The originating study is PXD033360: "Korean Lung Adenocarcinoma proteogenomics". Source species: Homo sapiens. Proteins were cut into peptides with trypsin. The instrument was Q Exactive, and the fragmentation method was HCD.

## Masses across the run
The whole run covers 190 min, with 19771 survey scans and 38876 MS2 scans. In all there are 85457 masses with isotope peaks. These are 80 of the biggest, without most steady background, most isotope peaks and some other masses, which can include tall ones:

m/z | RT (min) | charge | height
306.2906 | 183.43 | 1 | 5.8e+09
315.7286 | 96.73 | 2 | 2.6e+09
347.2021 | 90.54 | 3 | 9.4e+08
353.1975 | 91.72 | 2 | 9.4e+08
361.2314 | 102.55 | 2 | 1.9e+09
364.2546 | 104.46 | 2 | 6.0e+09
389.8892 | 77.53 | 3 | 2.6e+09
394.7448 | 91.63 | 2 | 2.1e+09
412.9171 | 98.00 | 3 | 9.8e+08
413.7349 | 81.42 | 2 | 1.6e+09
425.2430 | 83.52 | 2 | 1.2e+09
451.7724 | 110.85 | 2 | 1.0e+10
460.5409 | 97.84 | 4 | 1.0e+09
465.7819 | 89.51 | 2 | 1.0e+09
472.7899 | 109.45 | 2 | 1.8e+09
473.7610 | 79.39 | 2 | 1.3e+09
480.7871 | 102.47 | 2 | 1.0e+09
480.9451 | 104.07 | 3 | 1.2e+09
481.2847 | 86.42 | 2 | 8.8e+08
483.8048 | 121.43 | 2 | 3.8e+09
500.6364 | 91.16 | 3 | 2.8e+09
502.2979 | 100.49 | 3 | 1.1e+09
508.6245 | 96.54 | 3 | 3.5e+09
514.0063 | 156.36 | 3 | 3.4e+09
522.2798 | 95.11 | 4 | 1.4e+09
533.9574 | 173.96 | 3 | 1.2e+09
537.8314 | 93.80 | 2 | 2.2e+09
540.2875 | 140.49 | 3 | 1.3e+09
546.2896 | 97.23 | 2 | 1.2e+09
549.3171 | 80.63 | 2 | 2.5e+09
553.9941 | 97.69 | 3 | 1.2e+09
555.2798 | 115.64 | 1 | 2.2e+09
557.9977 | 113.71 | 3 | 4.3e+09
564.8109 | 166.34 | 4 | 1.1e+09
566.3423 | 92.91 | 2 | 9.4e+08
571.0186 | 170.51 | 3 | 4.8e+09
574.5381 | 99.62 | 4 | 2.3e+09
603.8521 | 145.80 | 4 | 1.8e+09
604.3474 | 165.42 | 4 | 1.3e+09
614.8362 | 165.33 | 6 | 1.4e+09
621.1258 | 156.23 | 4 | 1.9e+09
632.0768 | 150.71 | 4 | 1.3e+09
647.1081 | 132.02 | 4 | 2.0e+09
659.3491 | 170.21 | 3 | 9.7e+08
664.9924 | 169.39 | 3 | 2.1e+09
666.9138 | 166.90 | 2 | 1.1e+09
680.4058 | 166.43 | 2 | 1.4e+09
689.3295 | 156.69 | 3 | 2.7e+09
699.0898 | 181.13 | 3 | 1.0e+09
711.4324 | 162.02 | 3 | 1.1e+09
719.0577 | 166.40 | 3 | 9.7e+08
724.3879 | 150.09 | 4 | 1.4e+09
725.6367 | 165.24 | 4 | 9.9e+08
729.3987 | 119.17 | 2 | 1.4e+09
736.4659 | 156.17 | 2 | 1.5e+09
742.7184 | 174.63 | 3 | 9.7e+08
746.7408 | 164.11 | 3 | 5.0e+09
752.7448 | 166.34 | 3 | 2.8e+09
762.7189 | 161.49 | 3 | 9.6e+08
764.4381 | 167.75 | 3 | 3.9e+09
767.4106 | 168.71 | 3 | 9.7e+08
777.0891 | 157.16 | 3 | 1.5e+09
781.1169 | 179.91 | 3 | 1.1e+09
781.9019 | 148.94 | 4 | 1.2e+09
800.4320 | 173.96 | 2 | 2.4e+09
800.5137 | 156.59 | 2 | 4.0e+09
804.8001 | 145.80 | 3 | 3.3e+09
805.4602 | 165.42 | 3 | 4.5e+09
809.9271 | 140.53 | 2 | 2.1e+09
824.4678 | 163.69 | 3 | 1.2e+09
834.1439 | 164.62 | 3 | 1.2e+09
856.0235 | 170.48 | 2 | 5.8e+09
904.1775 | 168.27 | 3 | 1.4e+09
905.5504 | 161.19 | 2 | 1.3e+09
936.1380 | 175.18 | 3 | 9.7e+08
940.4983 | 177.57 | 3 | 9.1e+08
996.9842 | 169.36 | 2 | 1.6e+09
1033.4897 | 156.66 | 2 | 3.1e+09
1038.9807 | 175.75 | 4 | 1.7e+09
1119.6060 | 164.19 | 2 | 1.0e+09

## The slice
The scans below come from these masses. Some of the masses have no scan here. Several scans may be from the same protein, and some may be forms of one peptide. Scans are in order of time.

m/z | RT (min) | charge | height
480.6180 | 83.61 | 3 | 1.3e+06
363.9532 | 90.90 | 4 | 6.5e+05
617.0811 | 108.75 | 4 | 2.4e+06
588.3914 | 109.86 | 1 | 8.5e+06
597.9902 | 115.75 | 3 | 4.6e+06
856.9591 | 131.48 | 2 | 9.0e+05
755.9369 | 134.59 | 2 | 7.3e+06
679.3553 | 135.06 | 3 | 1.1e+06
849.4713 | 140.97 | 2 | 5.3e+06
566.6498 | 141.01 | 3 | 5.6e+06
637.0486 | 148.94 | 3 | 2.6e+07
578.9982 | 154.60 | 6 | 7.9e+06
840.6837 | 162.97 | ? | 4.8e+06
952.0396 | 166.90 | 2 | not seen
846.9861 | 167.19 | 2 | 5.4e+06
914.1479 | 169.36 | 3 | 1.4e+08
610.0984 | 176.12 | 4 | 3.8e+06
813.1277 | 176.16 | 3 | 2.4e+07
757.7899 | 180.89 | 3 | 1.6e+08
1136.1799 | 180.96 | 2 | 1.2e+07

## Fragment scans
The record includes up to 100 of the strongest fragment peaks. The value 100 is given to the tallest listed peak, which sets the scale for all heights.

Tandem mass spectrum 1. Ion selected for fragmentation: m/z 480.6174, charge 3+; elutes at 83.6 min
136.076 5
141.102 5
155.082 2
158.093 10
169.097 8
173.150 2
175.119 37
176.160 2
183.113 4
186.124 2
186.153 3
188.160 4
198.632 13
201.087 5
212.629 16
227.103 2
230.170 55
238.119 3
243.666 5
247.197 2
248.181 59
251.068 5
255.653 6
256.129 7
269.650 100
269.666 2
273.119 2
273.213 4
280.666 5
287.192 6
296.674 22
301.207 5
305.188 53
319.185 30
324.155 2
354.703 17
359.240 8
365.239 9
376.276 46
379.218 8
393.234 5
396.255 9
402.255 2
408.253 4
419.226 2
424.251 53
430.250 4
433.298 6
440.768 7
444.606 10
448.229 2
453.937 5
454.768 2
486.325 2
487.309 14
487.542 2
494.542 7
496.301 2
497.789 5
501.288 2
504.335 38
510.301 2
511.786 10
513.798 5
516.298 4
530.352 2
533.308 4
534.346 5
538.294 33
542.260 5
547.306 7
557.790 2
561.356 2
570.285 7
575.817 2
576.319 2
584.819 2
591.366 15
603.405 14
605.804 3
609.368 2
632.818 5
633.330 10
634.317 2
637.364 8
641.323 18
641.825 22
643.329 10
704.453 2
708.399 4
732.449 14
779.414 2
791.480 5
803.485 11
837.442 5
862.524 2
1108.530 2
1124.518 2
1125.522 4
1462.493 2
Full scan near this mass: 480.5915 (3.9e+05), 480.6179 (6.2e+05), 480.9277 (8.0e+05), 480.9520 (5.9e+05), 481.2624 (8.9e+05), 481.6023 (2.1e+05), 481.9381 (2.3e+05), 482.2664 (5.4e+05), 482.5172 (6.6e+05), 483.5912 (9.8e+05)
Assignments: 376.276 is y1, 504.335 is y2, 603.405 is y3, 732.449 is y4, 803.485 is y5, 287.192 is b1, 424.251 is b2, 212.629 is b2++, 538.294 is b3, 269.650 is b3++, 637.364 is b4, 319.185 is b4++, 708.399 is b5, 354.703 is b5++, 837.442 is b6, 419.226 is b6++, 486.325 is y2-H2O, 487.309 is y2-NH3, 396.255 is a2, 510.301 is a3, 609.368 is a4, 201.087 is internal-AE, 230.170 is intact tag
Peptide candidates:
#1 [+229.1629]-GHNVAEVQK[+229.1629] (almost certain)

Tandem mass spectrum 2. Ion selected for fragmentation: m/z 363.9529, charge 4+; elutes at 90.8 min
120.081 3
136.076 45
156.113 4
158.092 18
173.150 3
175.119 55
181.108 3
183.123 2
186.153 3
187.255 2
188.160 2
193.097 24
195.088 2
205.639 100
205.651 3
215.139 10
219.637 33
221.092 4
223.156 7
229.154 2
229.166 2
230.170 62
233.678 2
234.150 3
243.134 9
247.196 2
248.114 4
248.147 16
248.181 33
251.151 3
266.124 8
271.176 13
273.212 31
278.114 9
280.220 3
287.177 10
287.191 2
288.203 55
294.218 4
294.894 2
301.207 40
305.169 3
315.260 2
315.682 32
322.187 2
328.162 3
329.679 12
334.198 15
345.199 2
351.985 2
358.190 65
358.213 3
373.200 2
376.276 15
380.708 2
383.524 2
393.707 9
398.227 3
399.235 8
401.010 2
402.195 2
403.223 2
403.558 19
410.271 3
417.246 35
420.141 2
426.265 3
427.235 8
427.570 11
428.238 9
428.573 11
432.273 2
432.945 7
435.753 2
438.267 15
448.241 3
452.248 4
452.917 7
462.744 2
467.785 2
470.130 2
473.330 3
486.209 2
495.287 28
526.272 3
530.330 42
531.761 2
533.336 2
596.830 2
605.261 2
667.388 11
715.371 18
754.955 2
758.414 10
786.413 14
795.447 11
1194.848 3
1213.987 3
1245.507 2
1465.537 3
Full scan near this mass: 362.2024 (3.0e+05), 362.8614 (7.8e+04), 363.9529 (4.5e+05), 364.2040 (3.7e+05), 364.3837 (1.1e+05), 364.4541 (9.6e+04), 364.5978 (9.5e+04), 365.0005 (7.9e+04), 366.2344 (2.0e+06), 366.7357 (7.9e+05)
Assignments: 175.119 is y1, 288.203 is y2, 417.246 is y3, 530.330 is y4, 667.388 is y5, 334.198 is y5++, 795.447 is y7, 398.227 is y7++, 301.207 is b1, 438.267 is b2, 219.637 is b2++, 495.287 is b3, 248.147 is b3++, 329.679 is b4++, 715.371 is b5, 358.190 is b5++, 786.413 is b6, 393.707 is b6++, 158.092 is y1-NH3, 271.176 is y2-NH3, 399.235 is y3-H2O, 273.212 is a1, 410.271 is a2, 758.414 is a6, 193.097 is internal-GY-CO, 195.088 is internal-HG, 215.139 is internal-LE-CO, 221.092 is internal-GY, 223.156 is internal-HL-CO, 243.134 is internal-LE, 251.151 is internal-HL, 266.124 is internal-GAH, 278.114 is internal-GYG, 322.187 is internal-AHL, 136.076 is imm(Y), 230.170 is intact tag
Peptide candidates:
#1 [+229.1629]-AHGYGAHLELR (almost certain)

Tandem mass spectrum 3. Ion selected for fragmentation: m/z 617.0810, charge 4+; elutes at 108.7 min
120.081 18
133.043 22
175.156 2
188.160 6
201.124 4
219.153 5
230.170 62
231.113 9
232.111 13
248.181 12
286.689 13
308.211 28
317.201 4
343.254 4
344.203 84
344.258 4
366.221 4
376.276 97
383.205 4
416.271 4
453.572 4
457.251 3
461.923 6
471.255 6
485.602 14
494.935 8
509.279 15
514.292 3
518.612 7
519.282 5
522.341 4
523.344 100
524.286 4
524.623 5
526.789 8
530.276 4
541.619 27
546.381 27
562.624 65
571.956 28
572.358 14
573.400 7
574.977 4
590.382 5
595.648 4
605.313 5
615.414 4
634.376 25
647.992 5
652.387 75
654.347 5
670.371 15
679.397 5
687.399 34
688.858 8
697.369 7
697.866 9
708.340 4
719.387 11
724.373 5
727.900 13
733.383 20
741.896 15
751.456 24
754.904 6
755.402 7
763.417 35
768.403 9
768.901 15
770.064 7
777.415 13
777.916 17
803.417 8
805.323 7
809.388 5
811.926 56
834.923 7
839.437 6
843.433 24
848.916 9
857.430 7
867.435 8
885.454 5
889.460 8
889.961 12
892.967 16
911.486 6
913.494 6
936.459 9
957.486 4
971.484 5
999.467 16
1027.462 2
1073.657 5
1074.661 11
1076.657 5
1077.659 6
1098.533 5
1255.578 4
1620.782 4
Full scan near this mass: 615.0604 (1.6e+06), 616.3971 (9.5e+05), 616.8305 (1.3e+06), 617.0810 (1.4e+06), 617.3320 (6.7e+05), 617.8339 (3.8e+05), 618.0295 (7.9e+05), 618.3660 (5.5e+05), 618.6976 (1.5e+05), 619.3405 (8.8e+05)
Assignments: 376.276 is y1, 523.344 is y2, 652.387 is y3, 751.456 is y4, 911.486 is y5, 889.460 is y14++, 317.201 is b1, 416.271 is b2, 286.689 is b3++, 687.399 is b4, 344.203 is b4++, 913.494 is b6, 457.251 is b6++, 471.255 is b11+++, 741.896 is b12++, 494.935 is b12+++, 777.415 is b13++, 518.612 is b13+++, 857.430 is b14++, 571.956 is b14+++, 971.484 is b16++, 647.992 is b16+++, 634.376 is y3-H2O, 670.371 is b4-NH3, 526.789 is b7-NH3++, 654.347 is b10-NH3++, 697.369 is b11-H2O++, 697.866 is b11-NH3++, 733.383 is b12-NH3++, 768.403 is b13-H2O++, 768.901 is b13-NH3++, 848.916 is b14-NH3++, 383.205 is internal-PER, 120.081 is imm(F), 133.043 is imm(C(cam)), 230.170 is intact tag, 777.916 is b13++ iso1, 889.961 is y14++ iso1
Peptide candidates:
#1 [+229.1629]-SVRDPERPGTSAAC[+57.0215]VEFK[+229.1629] picked at isotope +1 (almost certain)

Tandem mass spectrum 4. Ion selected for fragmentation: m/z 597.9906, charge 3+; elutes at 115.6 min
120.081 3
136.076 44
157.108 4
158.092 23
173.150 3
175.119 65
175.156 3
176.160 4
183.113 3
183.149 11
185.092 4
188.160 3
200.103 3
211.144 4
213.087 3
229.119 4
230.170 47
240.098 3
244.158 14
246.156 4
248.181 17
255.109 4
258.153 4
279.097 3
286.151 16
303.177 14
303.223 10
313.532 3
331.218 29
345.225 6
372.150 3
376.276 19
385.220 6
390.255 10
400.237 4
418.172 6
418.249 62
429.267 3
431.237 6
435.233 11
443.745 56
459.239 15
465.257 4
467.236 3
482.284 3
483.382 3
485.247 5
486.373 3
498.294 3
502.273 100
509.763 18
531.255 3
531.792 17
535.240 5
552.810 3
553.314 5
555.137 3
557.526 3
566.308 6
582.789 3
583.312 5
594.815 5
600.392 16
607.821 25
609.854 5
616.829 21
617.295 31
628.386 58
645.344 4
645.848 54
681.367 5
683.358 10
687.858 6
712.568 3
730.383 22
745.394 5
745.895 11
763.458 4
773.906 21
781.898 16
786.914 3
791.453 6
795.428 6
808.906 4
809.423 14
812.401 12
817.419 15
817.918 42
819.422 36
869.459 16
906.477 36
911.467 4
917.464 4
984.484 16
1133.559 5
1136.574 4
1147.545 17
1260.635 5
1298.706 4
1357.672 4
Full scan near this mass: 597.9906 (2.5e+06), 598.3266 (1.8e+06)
Assignments: 175.119 is y1, 246.156 is y2, 303.177 is y3, 431.237 is y4, 502.273 is y5, 617.295 is y6, 730.383 is y7, 443.745 is y8++, 582.789 is y10++, 687.858 is y12++, 331.218 is b1, 418.249 is b2, 628.386 is b4, 791.453 is b5, 906.477 is b6, 531.792 is b7++, 645.848 is b9++, 681.367 is b10++, 745.394 is b11++, 773.906 is b12++, 809.423 is b13++, 157.108 is y1-H2O, 158.092 is y1-NH3, 286.151 is y3-NH3, 485.247 is y5-NH3, 869.459 is y8-NH3, 435.233 is y8-NH3++, 984.484 is y9-NH3, 1147.545 is y10-NH3, 1260.635 is y11-NH3, 400.237 is b2-H2O, 303.223 is a1, 390.255 is a2, 600.392 is a4, 763.458 is a5, 183.149 is internal-PL-CO, 185.092 is internal-SP, 200.103 is internal-AQ, 211.144 is internal-PL, 229.119 is internal-LD, 279.097 is internal-YD, 372.150 is internal-DAQG, 385.220 is internal-DRL, 136.076 is imm(Y), 230.170 is intact tag
Peptide candidates:
#1 [+229.1629]-TSPLYDRLDAQGAR (almost certain)

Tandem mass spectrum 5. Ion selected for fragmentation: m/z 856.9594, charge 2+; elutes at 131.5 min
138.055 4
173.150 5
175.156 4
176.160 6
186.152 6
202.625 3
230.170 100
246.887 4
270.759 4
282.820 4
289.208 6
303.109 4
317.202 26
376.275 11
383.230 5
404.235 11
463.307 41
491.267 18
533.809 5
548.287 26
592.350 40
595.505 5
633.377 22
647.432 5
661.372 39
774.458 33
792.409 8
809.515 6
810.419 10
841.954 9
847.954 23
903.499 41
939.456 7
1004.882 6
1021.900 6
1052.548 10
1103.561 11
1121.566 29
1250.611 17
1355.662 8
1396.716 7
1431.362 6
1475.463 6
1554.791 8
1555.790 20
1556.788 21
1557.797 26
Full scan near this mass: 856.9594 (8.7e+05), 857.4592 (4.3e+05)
Assignments: 376.275 is y1, 463.307 is y2, 592.350 is y3, 810.419 is y4, 939.456 is y5, 1052.548 is y6, 1396.716 is y10, 317.202 is b1, 404.235 is b2, 491.267 is b3, 548.287 is b4, 661.372 is b5, 774.458 is b6, 903.499 is b7, 1121.566 is b8, 1250.611 is b9, 792.409 is y4-H2O, 1103.561 is b8-H2O, 289.208 is a1, 633.377 is a5, 847.954 is precursor-H2O++, 230.170 is intact tag
Peptide candidates:
#1 [+229.1629]-SSSGLLEW[+31.9898]ESK[+229.1629] (highly likely)

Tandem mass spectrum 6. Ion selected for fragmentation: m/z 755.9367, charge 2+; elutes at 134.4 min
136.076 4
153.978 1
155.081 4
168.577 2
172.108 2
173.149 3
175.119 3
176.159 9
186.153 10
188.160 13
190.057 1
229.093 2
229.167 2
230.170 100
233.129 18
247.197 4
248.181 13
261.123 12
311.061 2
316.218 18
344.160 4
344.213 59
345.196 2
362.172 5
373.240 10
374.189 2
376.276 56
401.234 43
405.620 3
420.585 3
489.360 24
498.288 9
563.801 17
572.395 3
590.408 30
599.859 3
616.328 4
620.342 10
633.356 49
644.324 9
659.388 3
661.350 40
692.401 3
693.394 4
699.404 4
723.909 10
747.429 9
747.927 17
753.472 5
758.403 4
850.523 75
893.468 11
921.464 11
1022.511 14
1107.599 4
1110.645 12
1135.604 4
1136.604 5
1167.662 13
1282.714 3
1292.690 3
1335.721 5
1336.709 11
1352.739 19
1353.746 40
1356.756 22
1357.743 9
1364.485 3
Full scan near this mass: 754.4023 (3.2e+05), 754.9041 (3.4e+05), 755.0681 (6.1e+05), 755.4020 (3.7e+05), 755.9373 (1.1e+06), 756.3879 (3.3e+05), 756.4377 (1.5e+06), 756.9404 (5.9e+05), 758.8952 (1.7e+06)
Assignments: 376.276 is y1, 489.360 is y2, 590.408 is y3, 753.472 is y4, 850.523 is y5, 1110.645 is y7, 1167.662 is y8, 344.213 is b1, 401.234 is b2, 498.288 is b3, 661.350 is b4, 758.403 is b5, 921.464 is b6, 1022.511 is b7, 1135.604 is b8, 572.395 is y3-H2O, 644.324 is b4-NH3, 316.218 is a1, 373.240 is a2, 633.356 is a4, 893.468 is a6, 1107.599 is a8, 747.429 is precursor-NH3++, 155.081 is internal-GP, 233.129 is internal-PY-CO, 261.123 is internal-PY, 344.160 is internal-PYT-H2O, 362.172 is internal-PYT, 136.076 is imm(Y), 230.170 is intact tag, 1136.604 is b8 iso1
Peptide candidates:
#1 [+229.1629]-NGPYPYTLK[+229.1629] (almost certain)

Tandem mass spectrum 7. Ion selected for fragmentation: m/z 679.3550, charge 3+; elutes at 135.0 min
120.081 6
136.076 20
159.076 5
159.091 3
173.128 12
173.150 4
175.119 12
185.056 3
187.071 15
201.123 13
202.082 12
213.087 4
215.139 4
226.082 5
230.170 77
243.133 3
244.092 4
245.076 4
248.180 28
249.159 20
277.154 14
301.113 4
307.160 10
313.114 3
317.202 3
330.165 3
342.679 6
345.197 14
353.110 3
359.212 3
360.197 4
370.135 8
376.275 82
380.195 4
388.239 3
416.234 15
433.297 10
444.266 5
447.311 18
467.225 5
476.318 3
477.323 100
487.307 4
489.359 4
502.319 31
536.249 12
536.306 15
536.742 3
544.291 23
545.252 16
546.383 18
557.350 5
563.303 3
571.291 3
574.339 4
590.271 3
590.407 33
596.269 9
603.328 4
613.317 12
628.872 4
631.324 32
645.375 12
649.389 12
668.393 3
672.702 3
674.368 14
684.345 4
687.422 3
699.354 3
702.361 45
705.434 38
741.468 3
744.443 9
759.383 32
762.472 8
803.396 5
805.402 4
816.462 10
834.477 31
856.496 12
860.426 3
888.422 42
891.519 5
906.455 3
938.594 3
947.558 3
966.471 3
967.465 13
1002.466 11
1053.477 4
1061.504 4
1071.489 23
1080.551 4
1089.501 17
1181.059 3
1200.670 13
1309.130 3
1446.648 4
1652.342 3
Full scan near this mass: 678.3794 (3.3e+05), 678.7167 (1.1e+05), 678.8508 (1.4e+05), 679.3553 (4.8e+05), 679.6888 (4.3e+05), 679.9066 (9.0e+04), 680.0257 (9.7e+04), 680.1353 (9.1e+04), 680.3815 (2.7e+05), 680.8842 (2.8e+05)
Assignments: 376.275 is y1, 477.323 is y2, 590.407 is y3, 705.434 is y4, 834.477 is y5, 947.558 is y6, 416.234 is b2, 544.291 is b3, 631.324 is b4, 702.361 is b5, 759.383 is b6, 888.422 is b7, 1002.466 is b8, 1089.501 is b9, 1446.648 is b12, 687.422 is y4-H2O, 816.462 is y5-H2O, 613.317 is b4-H2O, 684.345 is b5-H2O, 1071.489 is b9-H2O, 388.239 is a2, 603.328 is a4, 674.368 is a5, 860.426 is a7, 1061.504 is a9, 159.076 is internal-SA, 173.128 is internal-SL-CO, 187.071 is internal-GE, 201.123 is internal-SL, 202.082 is internal-NS, 215.139 is internal-LT, 226.082 is internal-EN-H2O, 243.133 is internal-LE, 244.092 is internal-EN, 245.076 is internal-ED, 301.113 is internal-GEN, 330.165 is internal-SLE, 230.170 is intact tag
Peptide candidates:
#1 [+229.1629]-GEQSAGENSLEDLTK[+229.1629] (almost certain)

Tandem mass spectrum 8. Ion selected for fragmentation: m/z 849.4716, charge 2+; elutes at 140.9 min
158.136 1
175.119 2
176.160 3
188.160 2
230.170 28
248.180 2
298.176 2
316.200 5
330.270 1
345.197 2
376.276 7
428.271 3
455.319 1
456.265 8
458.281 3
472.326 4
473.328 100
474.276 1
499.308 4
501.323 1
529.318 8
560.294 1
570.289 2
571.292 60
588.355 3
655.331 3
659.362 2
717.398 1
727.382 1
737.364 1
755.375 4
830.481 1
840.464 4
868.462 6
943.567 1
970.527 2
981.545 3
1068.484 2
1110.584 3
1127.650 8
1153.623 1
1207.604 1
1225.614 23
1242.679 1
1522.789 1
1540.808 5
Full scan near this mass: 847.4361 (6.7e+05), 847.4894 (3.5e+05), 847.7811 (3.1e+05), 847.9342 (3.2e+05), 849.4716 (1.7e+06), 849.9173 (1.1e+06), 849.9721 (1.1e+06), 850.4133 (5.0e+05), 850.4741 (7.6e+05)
Assignments: 376.276 is y1, 473.328 is y2, 588.355 is y3, 717.398 is y4, 830.481 is y5, 943.567 is y6, 1127.650 is y8, 1242.679 is y9, 456.265 is b2, 571.292 is b3, 755.375 is b5, 868.462 is b6, 981.545 is b7, 1110.584 is b8, 1225.614 is b9, 455.319 is y2-H2O, 737.364 is b5-H2O, 1207.604 is b9-H2O, 428.271 is a2, 727.382 is a5, 840.464 is precursor-H2O++, 298.176 is internal-PSL, 655.331 is internal-PSLLED, 230.170 is intact tag
Peptide candidates:
#1 [+229.1629]-PEDPSLLEDPK[+229.1629] (almost certain)

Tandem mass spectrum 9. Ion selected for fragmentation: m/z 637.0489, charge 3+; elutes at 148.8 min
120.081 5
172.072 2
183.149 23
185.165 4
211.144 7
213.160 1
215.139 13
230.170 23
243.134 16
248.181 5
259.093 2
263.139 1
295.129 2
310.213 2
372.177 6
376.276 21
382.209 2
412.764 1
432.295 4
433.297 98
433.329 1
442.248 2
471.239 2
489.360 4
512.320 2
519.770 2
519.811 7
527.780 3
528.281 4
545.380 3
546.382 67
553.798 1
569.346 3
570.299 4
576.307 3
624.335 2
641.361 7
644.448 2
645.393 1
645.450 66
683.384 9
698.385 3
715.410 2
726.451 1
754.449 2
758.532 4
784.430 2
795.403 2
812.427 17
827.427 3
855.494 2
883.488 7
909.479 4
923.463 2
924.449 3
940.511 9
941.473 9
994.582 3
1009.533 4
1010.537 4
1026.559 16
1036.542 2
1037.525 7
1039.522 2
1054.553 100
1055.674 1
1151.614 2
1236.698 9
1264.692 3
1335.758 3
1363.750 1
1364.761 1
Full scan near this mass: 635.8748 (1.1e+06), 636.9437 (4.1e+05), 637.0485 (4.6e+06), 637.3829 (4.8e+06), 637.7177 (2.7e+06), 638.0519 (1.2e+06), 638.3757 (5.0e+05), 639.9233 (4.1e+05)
Assignments: 376.276 is y1, 433.297 is y2, 546.382 is y3, 645.450 is y4, 758.532 is y5, 243.134 is b2, 372.177 is b3, 641.361 is b5, 754.449 is b6, 883.488 is b7, 442.248 is b7++, 940.511 is b8, 1054.553 is b9, 527.780 is b9++, 1151.614 is b10, 576.307 is b10++, 1264.692 is b11, 1363.750 is b12, 569.346 is y9-H2O++, 624.335 is b5-NH3, 1036.542 is b9-H2O, 1037.525 is b9-NH3, 215.139 is a2, 726.451 is a6, 855.494 is a7, 1026.559 is a9, 1236.698 is a11, 1335.758 is a12, 172.072 is internal-GN, 183.149 is internal-PI-CO, 185.165 is internal-IV-CO, 211.144 is internal-PI, 213.160 is internal-IV, 259.093 is internal-EE, 310.213 is internal-PIV, 382.209 is internal-GNPI, 512.320 is internal-EIRL, 528.281 is internal-EEIR, 230.170 is intact tag, 1364.761 is b12 iso1
Peptide candidates:
#1 IEEIRLEGNPIVLGK[+229.1629] (almost certain)

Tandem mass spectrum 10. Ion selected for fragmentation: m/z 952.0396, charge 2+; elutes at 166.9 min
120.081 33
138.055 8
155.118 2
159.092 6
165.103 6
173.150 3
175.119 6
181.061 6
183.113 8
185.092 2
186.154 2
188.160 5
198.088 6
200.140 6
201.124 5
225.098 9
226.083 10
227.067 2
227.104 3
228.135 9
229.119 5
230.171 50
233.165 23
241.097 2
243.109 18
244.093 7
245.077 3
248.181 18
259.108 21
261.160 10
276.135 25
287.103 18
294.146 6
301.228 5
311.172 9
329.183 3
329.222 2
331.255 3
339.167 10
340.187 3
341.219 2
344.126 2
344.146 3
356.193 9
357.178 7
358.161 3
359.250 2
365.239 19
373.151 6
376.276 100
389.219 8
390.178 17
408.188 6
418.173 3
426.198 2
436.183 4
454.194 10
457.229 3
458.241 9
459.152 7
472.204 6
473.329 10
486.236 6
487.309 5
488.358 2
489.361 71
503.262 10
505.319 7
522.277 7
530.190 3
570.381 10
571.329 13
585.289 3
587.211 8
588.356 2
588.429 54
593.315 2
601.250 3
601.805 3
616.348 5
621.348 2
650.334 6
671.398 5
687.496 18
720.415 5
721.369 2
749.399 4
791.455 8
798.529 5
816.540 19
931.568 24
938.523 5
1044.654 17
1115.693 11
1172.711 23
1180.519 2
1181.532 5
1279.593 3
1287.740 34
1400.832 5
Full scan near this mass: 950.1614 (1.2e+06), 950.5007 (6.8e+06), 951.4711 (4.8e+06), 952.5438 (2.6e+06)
Assignments: 376.276 is y1, 489.361 is y2, 588.429 is y3, 687.496 is y4, 816.540 is y5, 931.568 is y6, 1044.654 is y7, 1115.693 is y8, 1172.711 is y9, 1287.740 is y10, 1400.832 is y11, 261.160 is b2, 389.219 is b3, 503.262 is b4, 616.348 is b5, 359.250 is y1-NH3, 798.529 is y5-H2O, 486.236 is b4-NH3, 233.165 is a2, 200.140 is internal-NL-CO, 201.124 is internal-LD-CO, 227.067 is internal-DE-H2O, 228.135 is internal-NL, 229.119 is internal-LD, 243.109 is internal-QN, 244.093 is internal-DGA, 245.077 is internal-DE, 276.135 is internal-FQ, 344.146 is internal-DEV, 356.193 is internal-QNL, 357.178 is internal-LDGA, 358.161 is internal-LDE, 390.178 is internal-FQN, 457.229 is internal-LDEV, 120.081 is imm(F), 230.171 is intact tag
Peptide candidates:
#1 IFQNLDGALDEVVLK[+229.1629] (almost certain)

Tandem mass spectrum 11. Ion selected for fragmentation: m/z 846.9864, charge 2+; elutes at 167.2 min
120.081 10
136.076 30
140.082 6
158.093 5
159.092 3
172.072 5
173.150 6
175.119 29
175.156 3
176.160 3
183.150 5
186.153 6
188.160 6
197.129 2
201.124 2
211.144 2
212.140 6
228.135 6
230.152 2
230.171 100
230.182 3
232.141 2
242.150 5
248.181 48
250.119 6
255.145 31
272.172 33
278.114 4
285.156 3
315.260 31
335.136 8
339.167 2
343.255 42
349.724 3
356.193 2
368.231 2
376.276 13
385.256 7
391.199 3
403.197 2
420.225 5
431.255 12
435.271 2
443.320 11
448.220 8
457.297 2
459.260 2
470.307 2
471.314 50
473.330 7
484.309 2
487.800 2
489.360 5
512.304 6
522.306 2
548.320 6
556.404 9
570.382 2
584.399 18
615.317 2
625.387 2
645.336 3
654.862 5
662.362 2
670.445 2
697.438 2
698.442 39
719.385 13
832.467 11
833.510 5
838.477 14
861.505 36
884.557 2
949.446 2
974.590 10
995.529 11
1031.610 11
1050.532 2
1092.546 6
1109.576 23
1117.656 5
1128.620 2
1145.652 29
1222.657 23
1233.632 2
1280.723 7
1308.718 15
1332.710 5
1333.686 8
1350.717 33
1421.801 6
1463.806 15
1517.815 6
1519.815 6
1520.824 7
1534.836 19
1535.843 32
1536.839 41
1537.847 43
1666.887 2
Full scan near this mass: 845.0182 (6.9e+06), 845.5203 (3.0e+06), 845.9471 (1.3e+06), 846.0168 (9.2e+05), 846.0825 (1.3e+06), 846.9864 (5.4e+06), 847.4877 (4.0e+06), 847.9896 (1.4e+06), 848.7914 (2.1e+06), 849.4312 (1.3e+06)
Assignments: 175.119 is y1, 272.172 is y2, 385.256 is y3, 548.320 is y4, 662.362 is y5, 719.385 is y6, 832.467 is y7, 995.529 is y8, 1109.576 is y9, 1222.657 is y10, 1350.717 is y11, 343.255 is b1, 471.314 is b2, 584.399 is b3, 698.442 is b4, 861.505 is b5, 974.590 is b6, 1031.610 is b7, 1145.652 is b8, 1308.718 is b9, 1421.801 is b10, 158.093 is y1-NH3, 255.145 is y2-NH3, 368.231 is y3-NH3, 645.336 is y5-NH3, 1092.546 is y9-NH3, 1333.686 is y11-NH3, 1128.620 is b8-NH3, 315.260 is a1, 443.320 is a2, 556.404 is a3, 670.445 is a4, 833.510 is a5, 1117.656 is a8, 1280.723 is a9, 838.477 is precursor-NH3++, 172.072 is internal-GN, 183.150 is internal-IP-CO, 211.144 is internal-IP, 228.135 is internal-LN, 242.150 is internal-QL, 250.119 is internal-NY-CO, 278.114 is internal-NY, 285.156 is internal-LGN, 335.136 is internal-GNY, 356.193 is internal-QLN, 391.199 is internal-LNY, 448.220 is internal-NYLG, 136.076 is imm(Y), 230.171 is intact tag
Peptide candidates:
#1 [+229.1629]-LQLNYLGNYIPR (almost certain)

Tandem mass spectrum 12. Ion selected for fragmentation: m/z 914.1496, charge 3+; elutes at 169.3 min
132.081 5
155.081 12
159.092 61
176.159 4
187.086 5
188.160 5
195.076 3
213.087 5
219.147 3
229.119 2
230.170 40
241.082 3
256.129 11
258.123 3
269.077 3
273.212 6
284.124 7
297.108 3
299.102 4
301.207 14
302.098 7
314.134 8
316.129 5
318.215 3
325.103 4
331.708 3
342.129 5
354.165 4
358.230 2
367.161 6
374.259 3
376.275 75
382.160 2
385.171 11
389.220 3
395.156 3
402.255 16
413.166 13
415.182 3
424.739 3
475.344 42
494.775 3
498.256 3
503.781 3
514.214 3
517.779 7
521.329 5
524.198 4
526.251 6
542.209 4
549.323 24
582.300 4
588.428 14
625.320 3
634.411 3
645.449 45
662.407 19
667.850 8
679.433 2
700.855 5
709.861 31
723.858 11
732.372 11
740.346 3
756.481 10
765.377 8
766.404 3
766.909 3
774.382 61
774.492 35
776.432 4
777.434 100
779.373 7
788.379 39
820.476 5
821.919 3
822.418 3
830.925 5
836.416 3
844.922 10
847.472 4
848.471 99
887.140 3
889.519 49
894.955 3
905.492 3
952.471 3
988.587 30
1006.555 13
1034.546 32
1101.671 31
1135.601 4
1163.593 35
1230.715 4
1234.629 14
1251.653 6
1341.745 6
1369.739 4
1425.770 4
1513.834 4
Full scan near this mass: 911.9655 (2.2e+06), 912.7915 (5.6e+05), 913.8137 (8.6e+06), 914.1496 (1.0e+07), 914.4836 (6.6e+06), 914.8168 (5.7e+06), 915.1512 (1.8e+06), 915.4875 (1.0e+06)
Assignments: 376.275 is y1, 475.344 is y2, 588.428 is y3, 645.449 is y4, 774.492 is y5, 889.519 is y6, 988.587 is y7, 1101.671 is y8, 1230.715 is y9, 301.207 is b1, 402.255 is b2, 549.323 is b3, 662.407 is b4, 777.434 is b5, 848.471 is b6, 1034.546 is b7, 1163.593 is b8, 1234.629 is b9, 756.481 is y5-H2O, 1341.745 is y10-H2O, 1513.834 is y12-CH4SO, 273.212 is a1, 374.259 is a2, 521.329 is a3, 634.411 is a4, 820.476 is a6, 1006.555 is a7, 1135.601 is a8, 229.119 is internal-LD, 258.123 is internal-AW, 302.098 is internal-DEG, 316.129 is internal-WE, 415.182 is internal-DEGL, 159.092 is imm(W), 230.170 is intact tag
Peptide candidates:
#1 [+229.1629]-ATFLDAWEAM[+15.9949]EELVDEGLVK[+229.1629] (highly likely)

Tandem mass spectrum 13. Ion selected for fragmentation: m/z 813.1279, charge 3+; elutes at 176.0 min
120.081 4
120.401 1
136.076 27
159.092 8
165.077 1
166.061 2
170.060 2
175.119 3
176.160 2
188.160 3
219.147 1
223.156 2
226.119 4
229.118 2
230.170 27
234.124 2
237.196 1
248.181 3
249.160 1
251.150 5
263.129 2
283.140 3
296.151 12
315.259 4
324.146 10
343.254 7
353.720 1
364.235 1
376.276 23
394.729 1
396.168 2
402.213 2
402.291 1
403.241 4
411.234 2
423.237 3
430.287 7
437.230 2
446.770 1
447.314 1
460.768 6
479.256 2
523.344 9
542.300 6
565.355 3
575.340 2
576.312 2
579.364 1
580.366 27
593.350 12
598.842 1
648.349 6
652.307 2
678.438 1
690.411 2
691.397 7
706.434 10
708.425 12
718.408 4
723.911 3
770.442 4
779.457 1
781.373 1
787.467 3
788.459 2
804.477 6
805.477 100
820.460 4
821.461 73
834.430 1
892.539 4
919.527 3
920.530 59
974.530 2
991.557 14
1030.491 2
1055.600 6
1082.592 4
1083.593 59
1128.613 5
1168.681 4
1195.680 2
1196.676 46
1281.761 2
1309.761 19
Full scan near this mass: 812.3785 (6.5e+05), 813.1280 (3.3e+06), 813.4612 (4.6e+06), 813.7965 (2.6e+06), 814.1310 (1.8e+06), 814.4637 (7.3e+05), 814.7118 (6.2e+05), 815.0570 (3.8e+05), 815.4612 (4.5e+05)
Assignments: 376.276 is y1, 523.344 is y2, 580.366 is y3, 708.425 is y4, 805.477 is y5, 403.241 is y5++, 991.557 is y6, 1128.613 is y7, 343.254 is b1, 430.287 is b2, 593.350 is b3, 706.434 is b4, 821.461 is b5, 920.530 is b6, 1083.593 is b7, 1196.676 is b8, 1309.761 is b9, 723.911 is b10++, 690.411 is y4-H2O, 691.397 is y4-NH3, 394.729 is y5-NH3++, 974.530 is y6-NH3, 575.340 is b3-H2O, 315.259 is a1, 402.291 is a2, 565.355 is a3, 678.438 is a4, 892.539 is a6, 1055.600 is a7, 1168.681 is a8, 1281.761 is a9, 223.156 is internal-IH-CO, 226.119 is internal-PQ, 229.118 is internal-LD, 251.150 is internal-IH, 283.140 is internal-PQG, 296.151 is internal-HW-CO, 324.146 is internal-HW, 364.235 is internal-LIH, 437.230 is internal-IHW, 120.081 is imm(F), 136.076 is imm(Y), 159.092 is imm(W), 230.170 is intact tag
Peptide candidates:
#1 [+229.1629]-LSYLDVYLIHWPQGFK[+229.1629] (almost certain)

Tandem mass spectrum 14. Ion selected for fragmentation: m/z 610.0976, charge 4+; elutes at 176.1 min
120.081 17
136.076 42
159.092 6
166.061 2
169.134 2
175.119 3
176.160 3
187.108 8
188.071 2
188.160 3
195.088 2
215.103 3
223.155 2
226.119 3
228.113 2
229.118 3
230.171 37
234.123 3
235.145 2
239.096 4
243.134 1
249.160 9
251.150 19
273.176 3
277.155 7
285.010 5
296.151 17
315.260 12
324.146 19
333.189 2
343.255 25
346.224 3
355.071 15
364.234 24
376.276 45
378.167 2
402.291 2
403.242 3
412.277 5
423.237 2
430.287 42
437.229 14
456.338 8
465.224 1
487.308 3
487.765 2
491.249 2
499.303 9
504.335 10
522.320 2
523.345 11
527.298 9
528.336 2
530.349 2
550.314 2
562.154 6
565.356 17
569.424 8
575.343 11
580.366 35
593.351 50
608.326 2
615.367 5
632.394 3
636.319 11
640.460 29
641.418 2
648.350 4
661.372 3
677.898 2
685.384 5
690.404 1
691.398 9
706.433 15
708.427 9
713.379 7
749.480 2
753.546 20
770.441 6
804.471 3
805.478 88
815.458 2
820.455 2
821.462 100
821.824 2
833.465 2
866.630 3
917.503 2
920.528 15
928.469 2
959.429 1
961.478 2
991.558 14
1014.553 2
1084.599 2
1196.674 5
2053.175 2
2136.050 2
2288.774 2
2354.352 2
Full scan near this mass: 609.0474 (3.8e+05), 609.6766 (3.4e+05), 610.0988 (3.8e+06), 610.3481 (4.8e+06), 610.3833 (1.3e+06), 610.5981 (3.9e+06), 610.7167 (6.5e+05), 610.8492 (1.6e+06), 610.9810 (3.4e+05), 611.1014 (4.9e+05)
The same neutral mass as scan 13, at another charge and at about the same time. Recurring here: that scan's b8, y1, y2, y3, y4, y5, y5++ and y6.
Assignments: 376.276 is y1, 523.345 is y2, 580.366 is y3, 708.427 is y4, 805.478 is y5, 403.242 is y5++, 991.558 is y6, 677.898 is y9++, 343.255 is b1, 430.287 is b2, 593.351 is b3, 706.433 is b4, 821.462 is b5, 920.528 is b6, 1196.674 is b8, 691.398 is y4-NH3, 487.765 is y6-NH3++, 412.277 is b2-H2O, 575.343 is b3-H2O, 315.260 is a1, 402.291 is a2, 565.356 is a3, 187.108 is internal-DV-CO, 215.103 is internal-DV, 223.155 is internal-IH-CO, 226.119 is internal-PQ, 229.118 is internal-LD, 249.160 is internal-YL-CO, 251.150 is internal-IH, 277.155 is internal-YL, 296.151 is internal-HW-CO, 324.146 is internal-HW, 364.234 is internal-LIH, 378.167 is internal-DVY, 437.229 is internal-IHW, 491.249 is internal-YLDV, 527.298 is internal-YLIH, 550.314 is internal-LIHW, 120.081 is imm(F), 136.076 is imm(Y), 159.092 is imm(W), 230.171 is intact tag
Peptide candidates:
#1 [+229.1629]-LSYLDVYLIHWPQGFK[+229.1629] (almost certain)
Likely also present: [+229.1629]-LLIALLESNQQK[+229.1629] (3+, m/z 610.05): 456.338 is b2, 504.335 is y2, 569.424 is b3, 632.394 is y3, 640.460 is b4, 753.546 is b5, 833.465 is y5, 866.630 is b6

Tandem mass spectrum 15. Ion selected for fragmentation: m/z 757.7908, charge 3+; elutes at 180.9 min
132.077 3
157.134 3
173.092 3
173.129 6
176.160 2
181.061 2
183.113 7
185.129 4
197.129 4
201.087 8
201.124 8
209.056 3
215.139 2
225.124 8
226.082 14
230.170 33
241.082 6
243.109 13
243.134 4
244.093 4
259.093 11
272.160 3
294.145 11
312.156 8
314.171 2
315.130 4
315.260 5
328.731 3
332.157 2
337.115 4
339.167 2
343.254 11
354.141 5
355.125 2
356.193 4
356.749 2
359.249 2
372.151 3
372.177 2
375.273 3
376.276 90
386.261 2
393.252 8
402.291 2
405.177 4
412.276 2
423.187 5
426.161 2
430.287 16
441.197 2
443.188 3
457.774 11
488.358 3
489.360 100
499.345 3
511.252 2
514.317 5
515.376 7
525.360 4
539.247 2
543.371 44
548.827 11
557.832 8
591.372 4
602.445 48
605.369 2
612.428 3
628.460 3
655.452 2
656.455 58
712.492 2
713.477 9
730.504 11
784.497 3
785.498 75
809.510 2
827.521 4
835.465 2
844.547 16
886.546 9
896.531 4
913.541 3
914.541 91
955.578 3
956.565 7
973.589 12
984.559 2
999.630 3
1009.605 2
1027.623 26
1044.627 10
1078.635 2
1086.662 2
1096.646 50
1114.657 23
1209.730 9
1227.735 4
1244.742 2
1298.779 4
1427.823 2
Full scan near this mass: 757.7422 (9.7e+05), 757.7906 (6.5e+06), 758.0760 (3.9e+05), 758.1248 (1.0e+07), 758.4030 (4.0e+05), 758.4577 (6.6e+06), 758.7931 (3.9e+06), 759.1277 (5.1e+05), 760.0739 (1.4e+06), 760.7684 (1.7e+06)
Assignments: 376.276 is y1, 489.360 is y2, 602.445 is y3, 730.504 is y4, 844.547 is y5, 973.589 is y6, 1044.627 is y7, 1244.742 is y9, 343.254 is b1, 430.287 is b2, 543.371 is b3, 656.455 is b4, 785.498 is b5, 914.541 is b6, 1027.623 is b7, 1114.657 is b8, 1227.735 is b9, 1298.779 is b10, 1427.823 is b11, 359.249 is y1-NH3, 712.492 is y4-H2O, 713.477 is y4-NH3, 827.521 is y5-NH3, 955.578 is y6-H2O, 956.565 is y6-NH3, 412.276 is b2-H2O, 525.360 is b3-H2O, 896.531 is b6-H2O, 1009.605 is b7-H2O, 1096.646 is b8-H2O, 1209.730 is b9-H2O, 315.260 is a1, 402.291 is a2, 515.376 is a3, 628.460 is a4, 886.546 is a6, 999.630 is a7, 1086.662 is a8, 157.134 is internal-LA-CO, 173.092 is internal-AE-CO, 173.129 is internal-SL-CO, 183.113 is internal-SL-H2O, 185.129 is internal-LA, 201.087 is internal-AE, 201.124 is internal-SL, 215.139 is internal-LE-CO, 225.124 is internal-LE-H2O, 226.082 is internal-EN-H2O, 241.082 is internal-EE-H2O, 243.109 is internal-NQ, 243.134 is internal-LE, 244.093 is internal-EN, 259.093 is internal-EE, 272.160 is internal-SLA, 314.171 is internal-LAE, 315.130 is internal-AEN, 354.141 is internal-ENQ-H2O, 356.193 is internal-NQL, 372.151 is internal-ENQ, 372.177 is internal-LEE, 443.188 is internal-AENQ, 230.170 is intact tag
Peptide candidates:
#1 [+229.1629]-LSLLEELSLAENQLLK[+229.1629] (almost certain)

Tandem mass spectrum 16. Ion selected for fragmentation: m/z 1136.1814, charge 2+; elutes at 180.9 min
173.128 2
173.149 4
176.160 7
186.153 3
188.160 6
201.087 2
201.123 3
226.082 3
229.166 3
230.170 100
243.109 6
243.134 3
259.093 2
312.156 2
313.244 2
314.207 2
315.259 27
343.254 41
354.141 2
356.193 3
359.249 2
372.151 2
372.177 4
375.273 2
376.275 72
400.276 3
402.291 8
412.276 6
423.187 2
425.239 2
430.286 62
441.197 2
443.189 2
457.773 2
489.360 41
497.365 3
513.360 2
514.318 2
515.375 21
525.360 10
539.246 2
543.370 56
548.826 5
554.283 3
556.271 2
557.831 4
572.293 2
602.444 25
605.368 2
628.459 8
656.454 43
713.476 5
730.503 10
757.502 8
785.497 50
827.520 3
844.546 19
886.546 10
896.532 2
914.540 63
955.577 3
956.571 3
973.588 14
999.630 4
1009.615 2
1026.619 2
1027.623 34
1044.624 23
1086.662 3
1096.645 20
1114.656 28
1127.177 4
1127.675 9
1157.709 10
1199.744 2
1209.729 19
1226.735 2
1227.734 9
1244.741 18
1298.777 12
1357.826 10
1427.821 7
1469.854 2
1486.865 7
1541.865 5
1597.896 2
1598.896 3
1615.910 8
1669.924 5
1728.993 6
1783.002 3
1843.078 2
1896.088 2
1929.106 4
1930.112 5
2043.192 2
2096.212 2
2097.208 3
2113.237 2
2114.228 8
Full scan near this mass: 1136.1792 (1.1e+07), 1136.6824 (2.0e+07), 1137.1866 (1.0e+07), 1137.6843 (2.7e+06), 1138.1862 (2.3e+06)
Same neutral mass as scan 15, in a different charge state and at about the same time. The peaks in common include that scan's y1, y2, y3, y4, y5, y6, y7 and y9.
Assignments: 376.275 is y1, 489.360 is y2, 602.444 is y3, 730.503 is y4, 844.546 is y5, 973.588 is y6, 1044.624 is y7, 1157.709 is y8, 1244.741 is y9, 1357.826 is y10, 1486.865 is y11, 1615.910 is y12, 1728.993 is y13, 1929.106 is y15, 343.254 is b1, 430.286 is b2, 543.370 is b3, 656.454 is b4, 785.497 is b5, 914.540 is b6, 1027.623 is b7, 1114.656 is b8, 1227.734 is b9, 1298.777 is b10, 1427.821 is b11, 1541.865 is b12, 1669.924 is b13, 1783.002 is b14, 1896.088 is b15, 359.249 is y1-NH3, 713.476 is y4-NH3, 827.520 is y5-NH3, 955.577 is y6-H2O, 1026.619 is y7-H2O, 1226.735 is y9-H2O, 1469.854 is y11-NH3, 1597.896 is y12-H2O, 1598.896 is y12-NH3, 412.276 is b2-H2O, 525.360 is b3-H2O, 896.532 is b6-H2O, 1009.615 is b7-H2O, 1096.645 is b8-H2O, 1209.729 is b9-H2O, 315.259 is a1, 402.291 is a2, 515.375 is a3, 628.459 is a4, 757.502 is a5, 886.546 is a6, 999.630 is a7, 1086.662 is a8, 1199.744 is a9, 1127.177 is precursor-H2O++, 1127.675 is precursor-NH3++, 173.128 is internal-SL-CO, 201.087 is internal-AE, 201.123 is internal-SL, 243.109 is internal-NQ, 243.134 is internal-LE, 259.093 is internal-EE, 314.207 is internal-SLL, 354.141 is internal-ENQ-H2O, 356.193 is internal-NQL, 372.151 is internal-ENQ, 372.177 is internal-LEE, 443.189 is internal-AENQ, 230.170 is intact tag, 1930.112 is y15 iso1
Peptide candidates:
#1 [+229.1629]-LSLLEELSLAENQLLK[+229.1629] (almost certain)

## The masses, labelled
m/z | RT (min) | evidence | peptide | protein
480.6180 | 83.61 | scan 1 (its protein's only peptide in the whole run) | [+229.1629]-GHNVAEVQK[+229.1629] | SLIT2 (rests on one peptide)
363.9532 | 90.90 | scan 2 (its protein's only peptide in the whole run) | [+229.1629]-AHGYGAHLELR | CILP2 (rests on one peptide)
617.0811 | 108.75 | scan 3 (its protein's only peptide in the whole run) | [+229.1629]-SVRDPERPGTSAAC[+57.0215]VEFK[+229.1629] picked at isotope +1 | CILP2 (rests on one peptide)
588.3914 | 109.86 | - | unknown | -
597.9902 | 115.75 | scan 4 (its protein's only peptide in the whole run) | [+229.1629]-TSPLYDRLDAQGAR | PDPR (rests on one peptide)
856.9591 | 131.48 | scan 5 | [+229.1629]-SSSGLLEW[+31.9898]ESK[+229.1629] | HNRNPL
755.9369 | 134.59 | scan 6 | [+229.1629]-NGPYPYTLK[+229.1629] | HNRNPL
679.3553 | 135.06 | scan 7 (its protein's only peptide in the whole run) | [+229.1629]-GEQSAGENSLEDLTK[+229.1629] | ASAP1 (rests on one peptide)
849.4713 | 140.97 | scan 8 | [+229.1629]-PEDPSLLEDPK[+229.1629] | AKR1B10 (or a close relative)
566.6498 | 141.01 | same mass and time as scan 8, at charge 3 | [+229.1629]-PEDPSLLEDPK[+229.1629] | AKR1B10 (or a close relative)
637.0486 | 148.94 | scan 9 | IEEIRLEGNPIVLGK[+229.1629] | OGN
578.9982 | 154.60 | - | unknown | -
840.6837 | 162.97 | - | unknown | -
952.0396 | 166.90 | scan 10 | IFQNLDGALDEVVLK[+229.1629] | PLOD1
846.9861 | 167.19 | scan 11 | [+229.1629]-LQLNYLGNYIPR | PLOD1
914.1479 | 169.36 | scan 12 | [+229.1629]-ATFLDAWEAM[+15.9949]EELVDEGLVK[+229.1629] | AKR1B10
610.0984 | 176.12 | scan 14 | [+229.1629]-LSYLDVYLIHWPQGFK[+229.1629] | AKR1B10 (or a close relative)
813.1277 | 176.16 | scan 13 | [+229.1629]-LSYLDVYLIHWPQGFK[+229.1629] | AKR1B10 (or a close relative)
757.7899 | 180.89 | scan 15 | [+229.1629]-LSLLEELSLAENQLLK[+229.1629] | OGN
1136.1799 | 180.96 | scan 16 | [+229.1629]-LSLLEELSLAENQLLK[+229.1629] | OGN

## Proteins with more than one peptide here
- Scans 2 and 3: 2 peptides of Cartilage intermediate layer protein 2 (CILP2, Q8IUL8). These scans cover residues 337-347 and 977-994 of its 1156 residues.
- Scans 5 and 6: 2 peptides of Heterogeneous nuclear ribonucleoprotein L (HNRNPL, P14866). These scans cover residues 542-552 and 571-579 of its 589 residues.
- Scans 8, 12, 13 and 14: 3 peptides of Aldo-keto reductase family 1 member B10 (AKR1B10, O60218). These scans cover residues 102-117, 136-155 and 223-233 of its 316 residues. 2 of the peptides could also come from a close relative.
- Scans 9, 15 and 16: 2 peptides of Mimecan (OGN, P20774). These scans cover residues 166-181 and 267-281 of its 298 residues.
- Scans 10 and 11: 2 peptides of Procollagen-lysine,2-oxoglutarate 5-dioxygenase 1 (PLOD1, Q02809). These scans cover residues 206-220 and 248-259 of its 727 residues.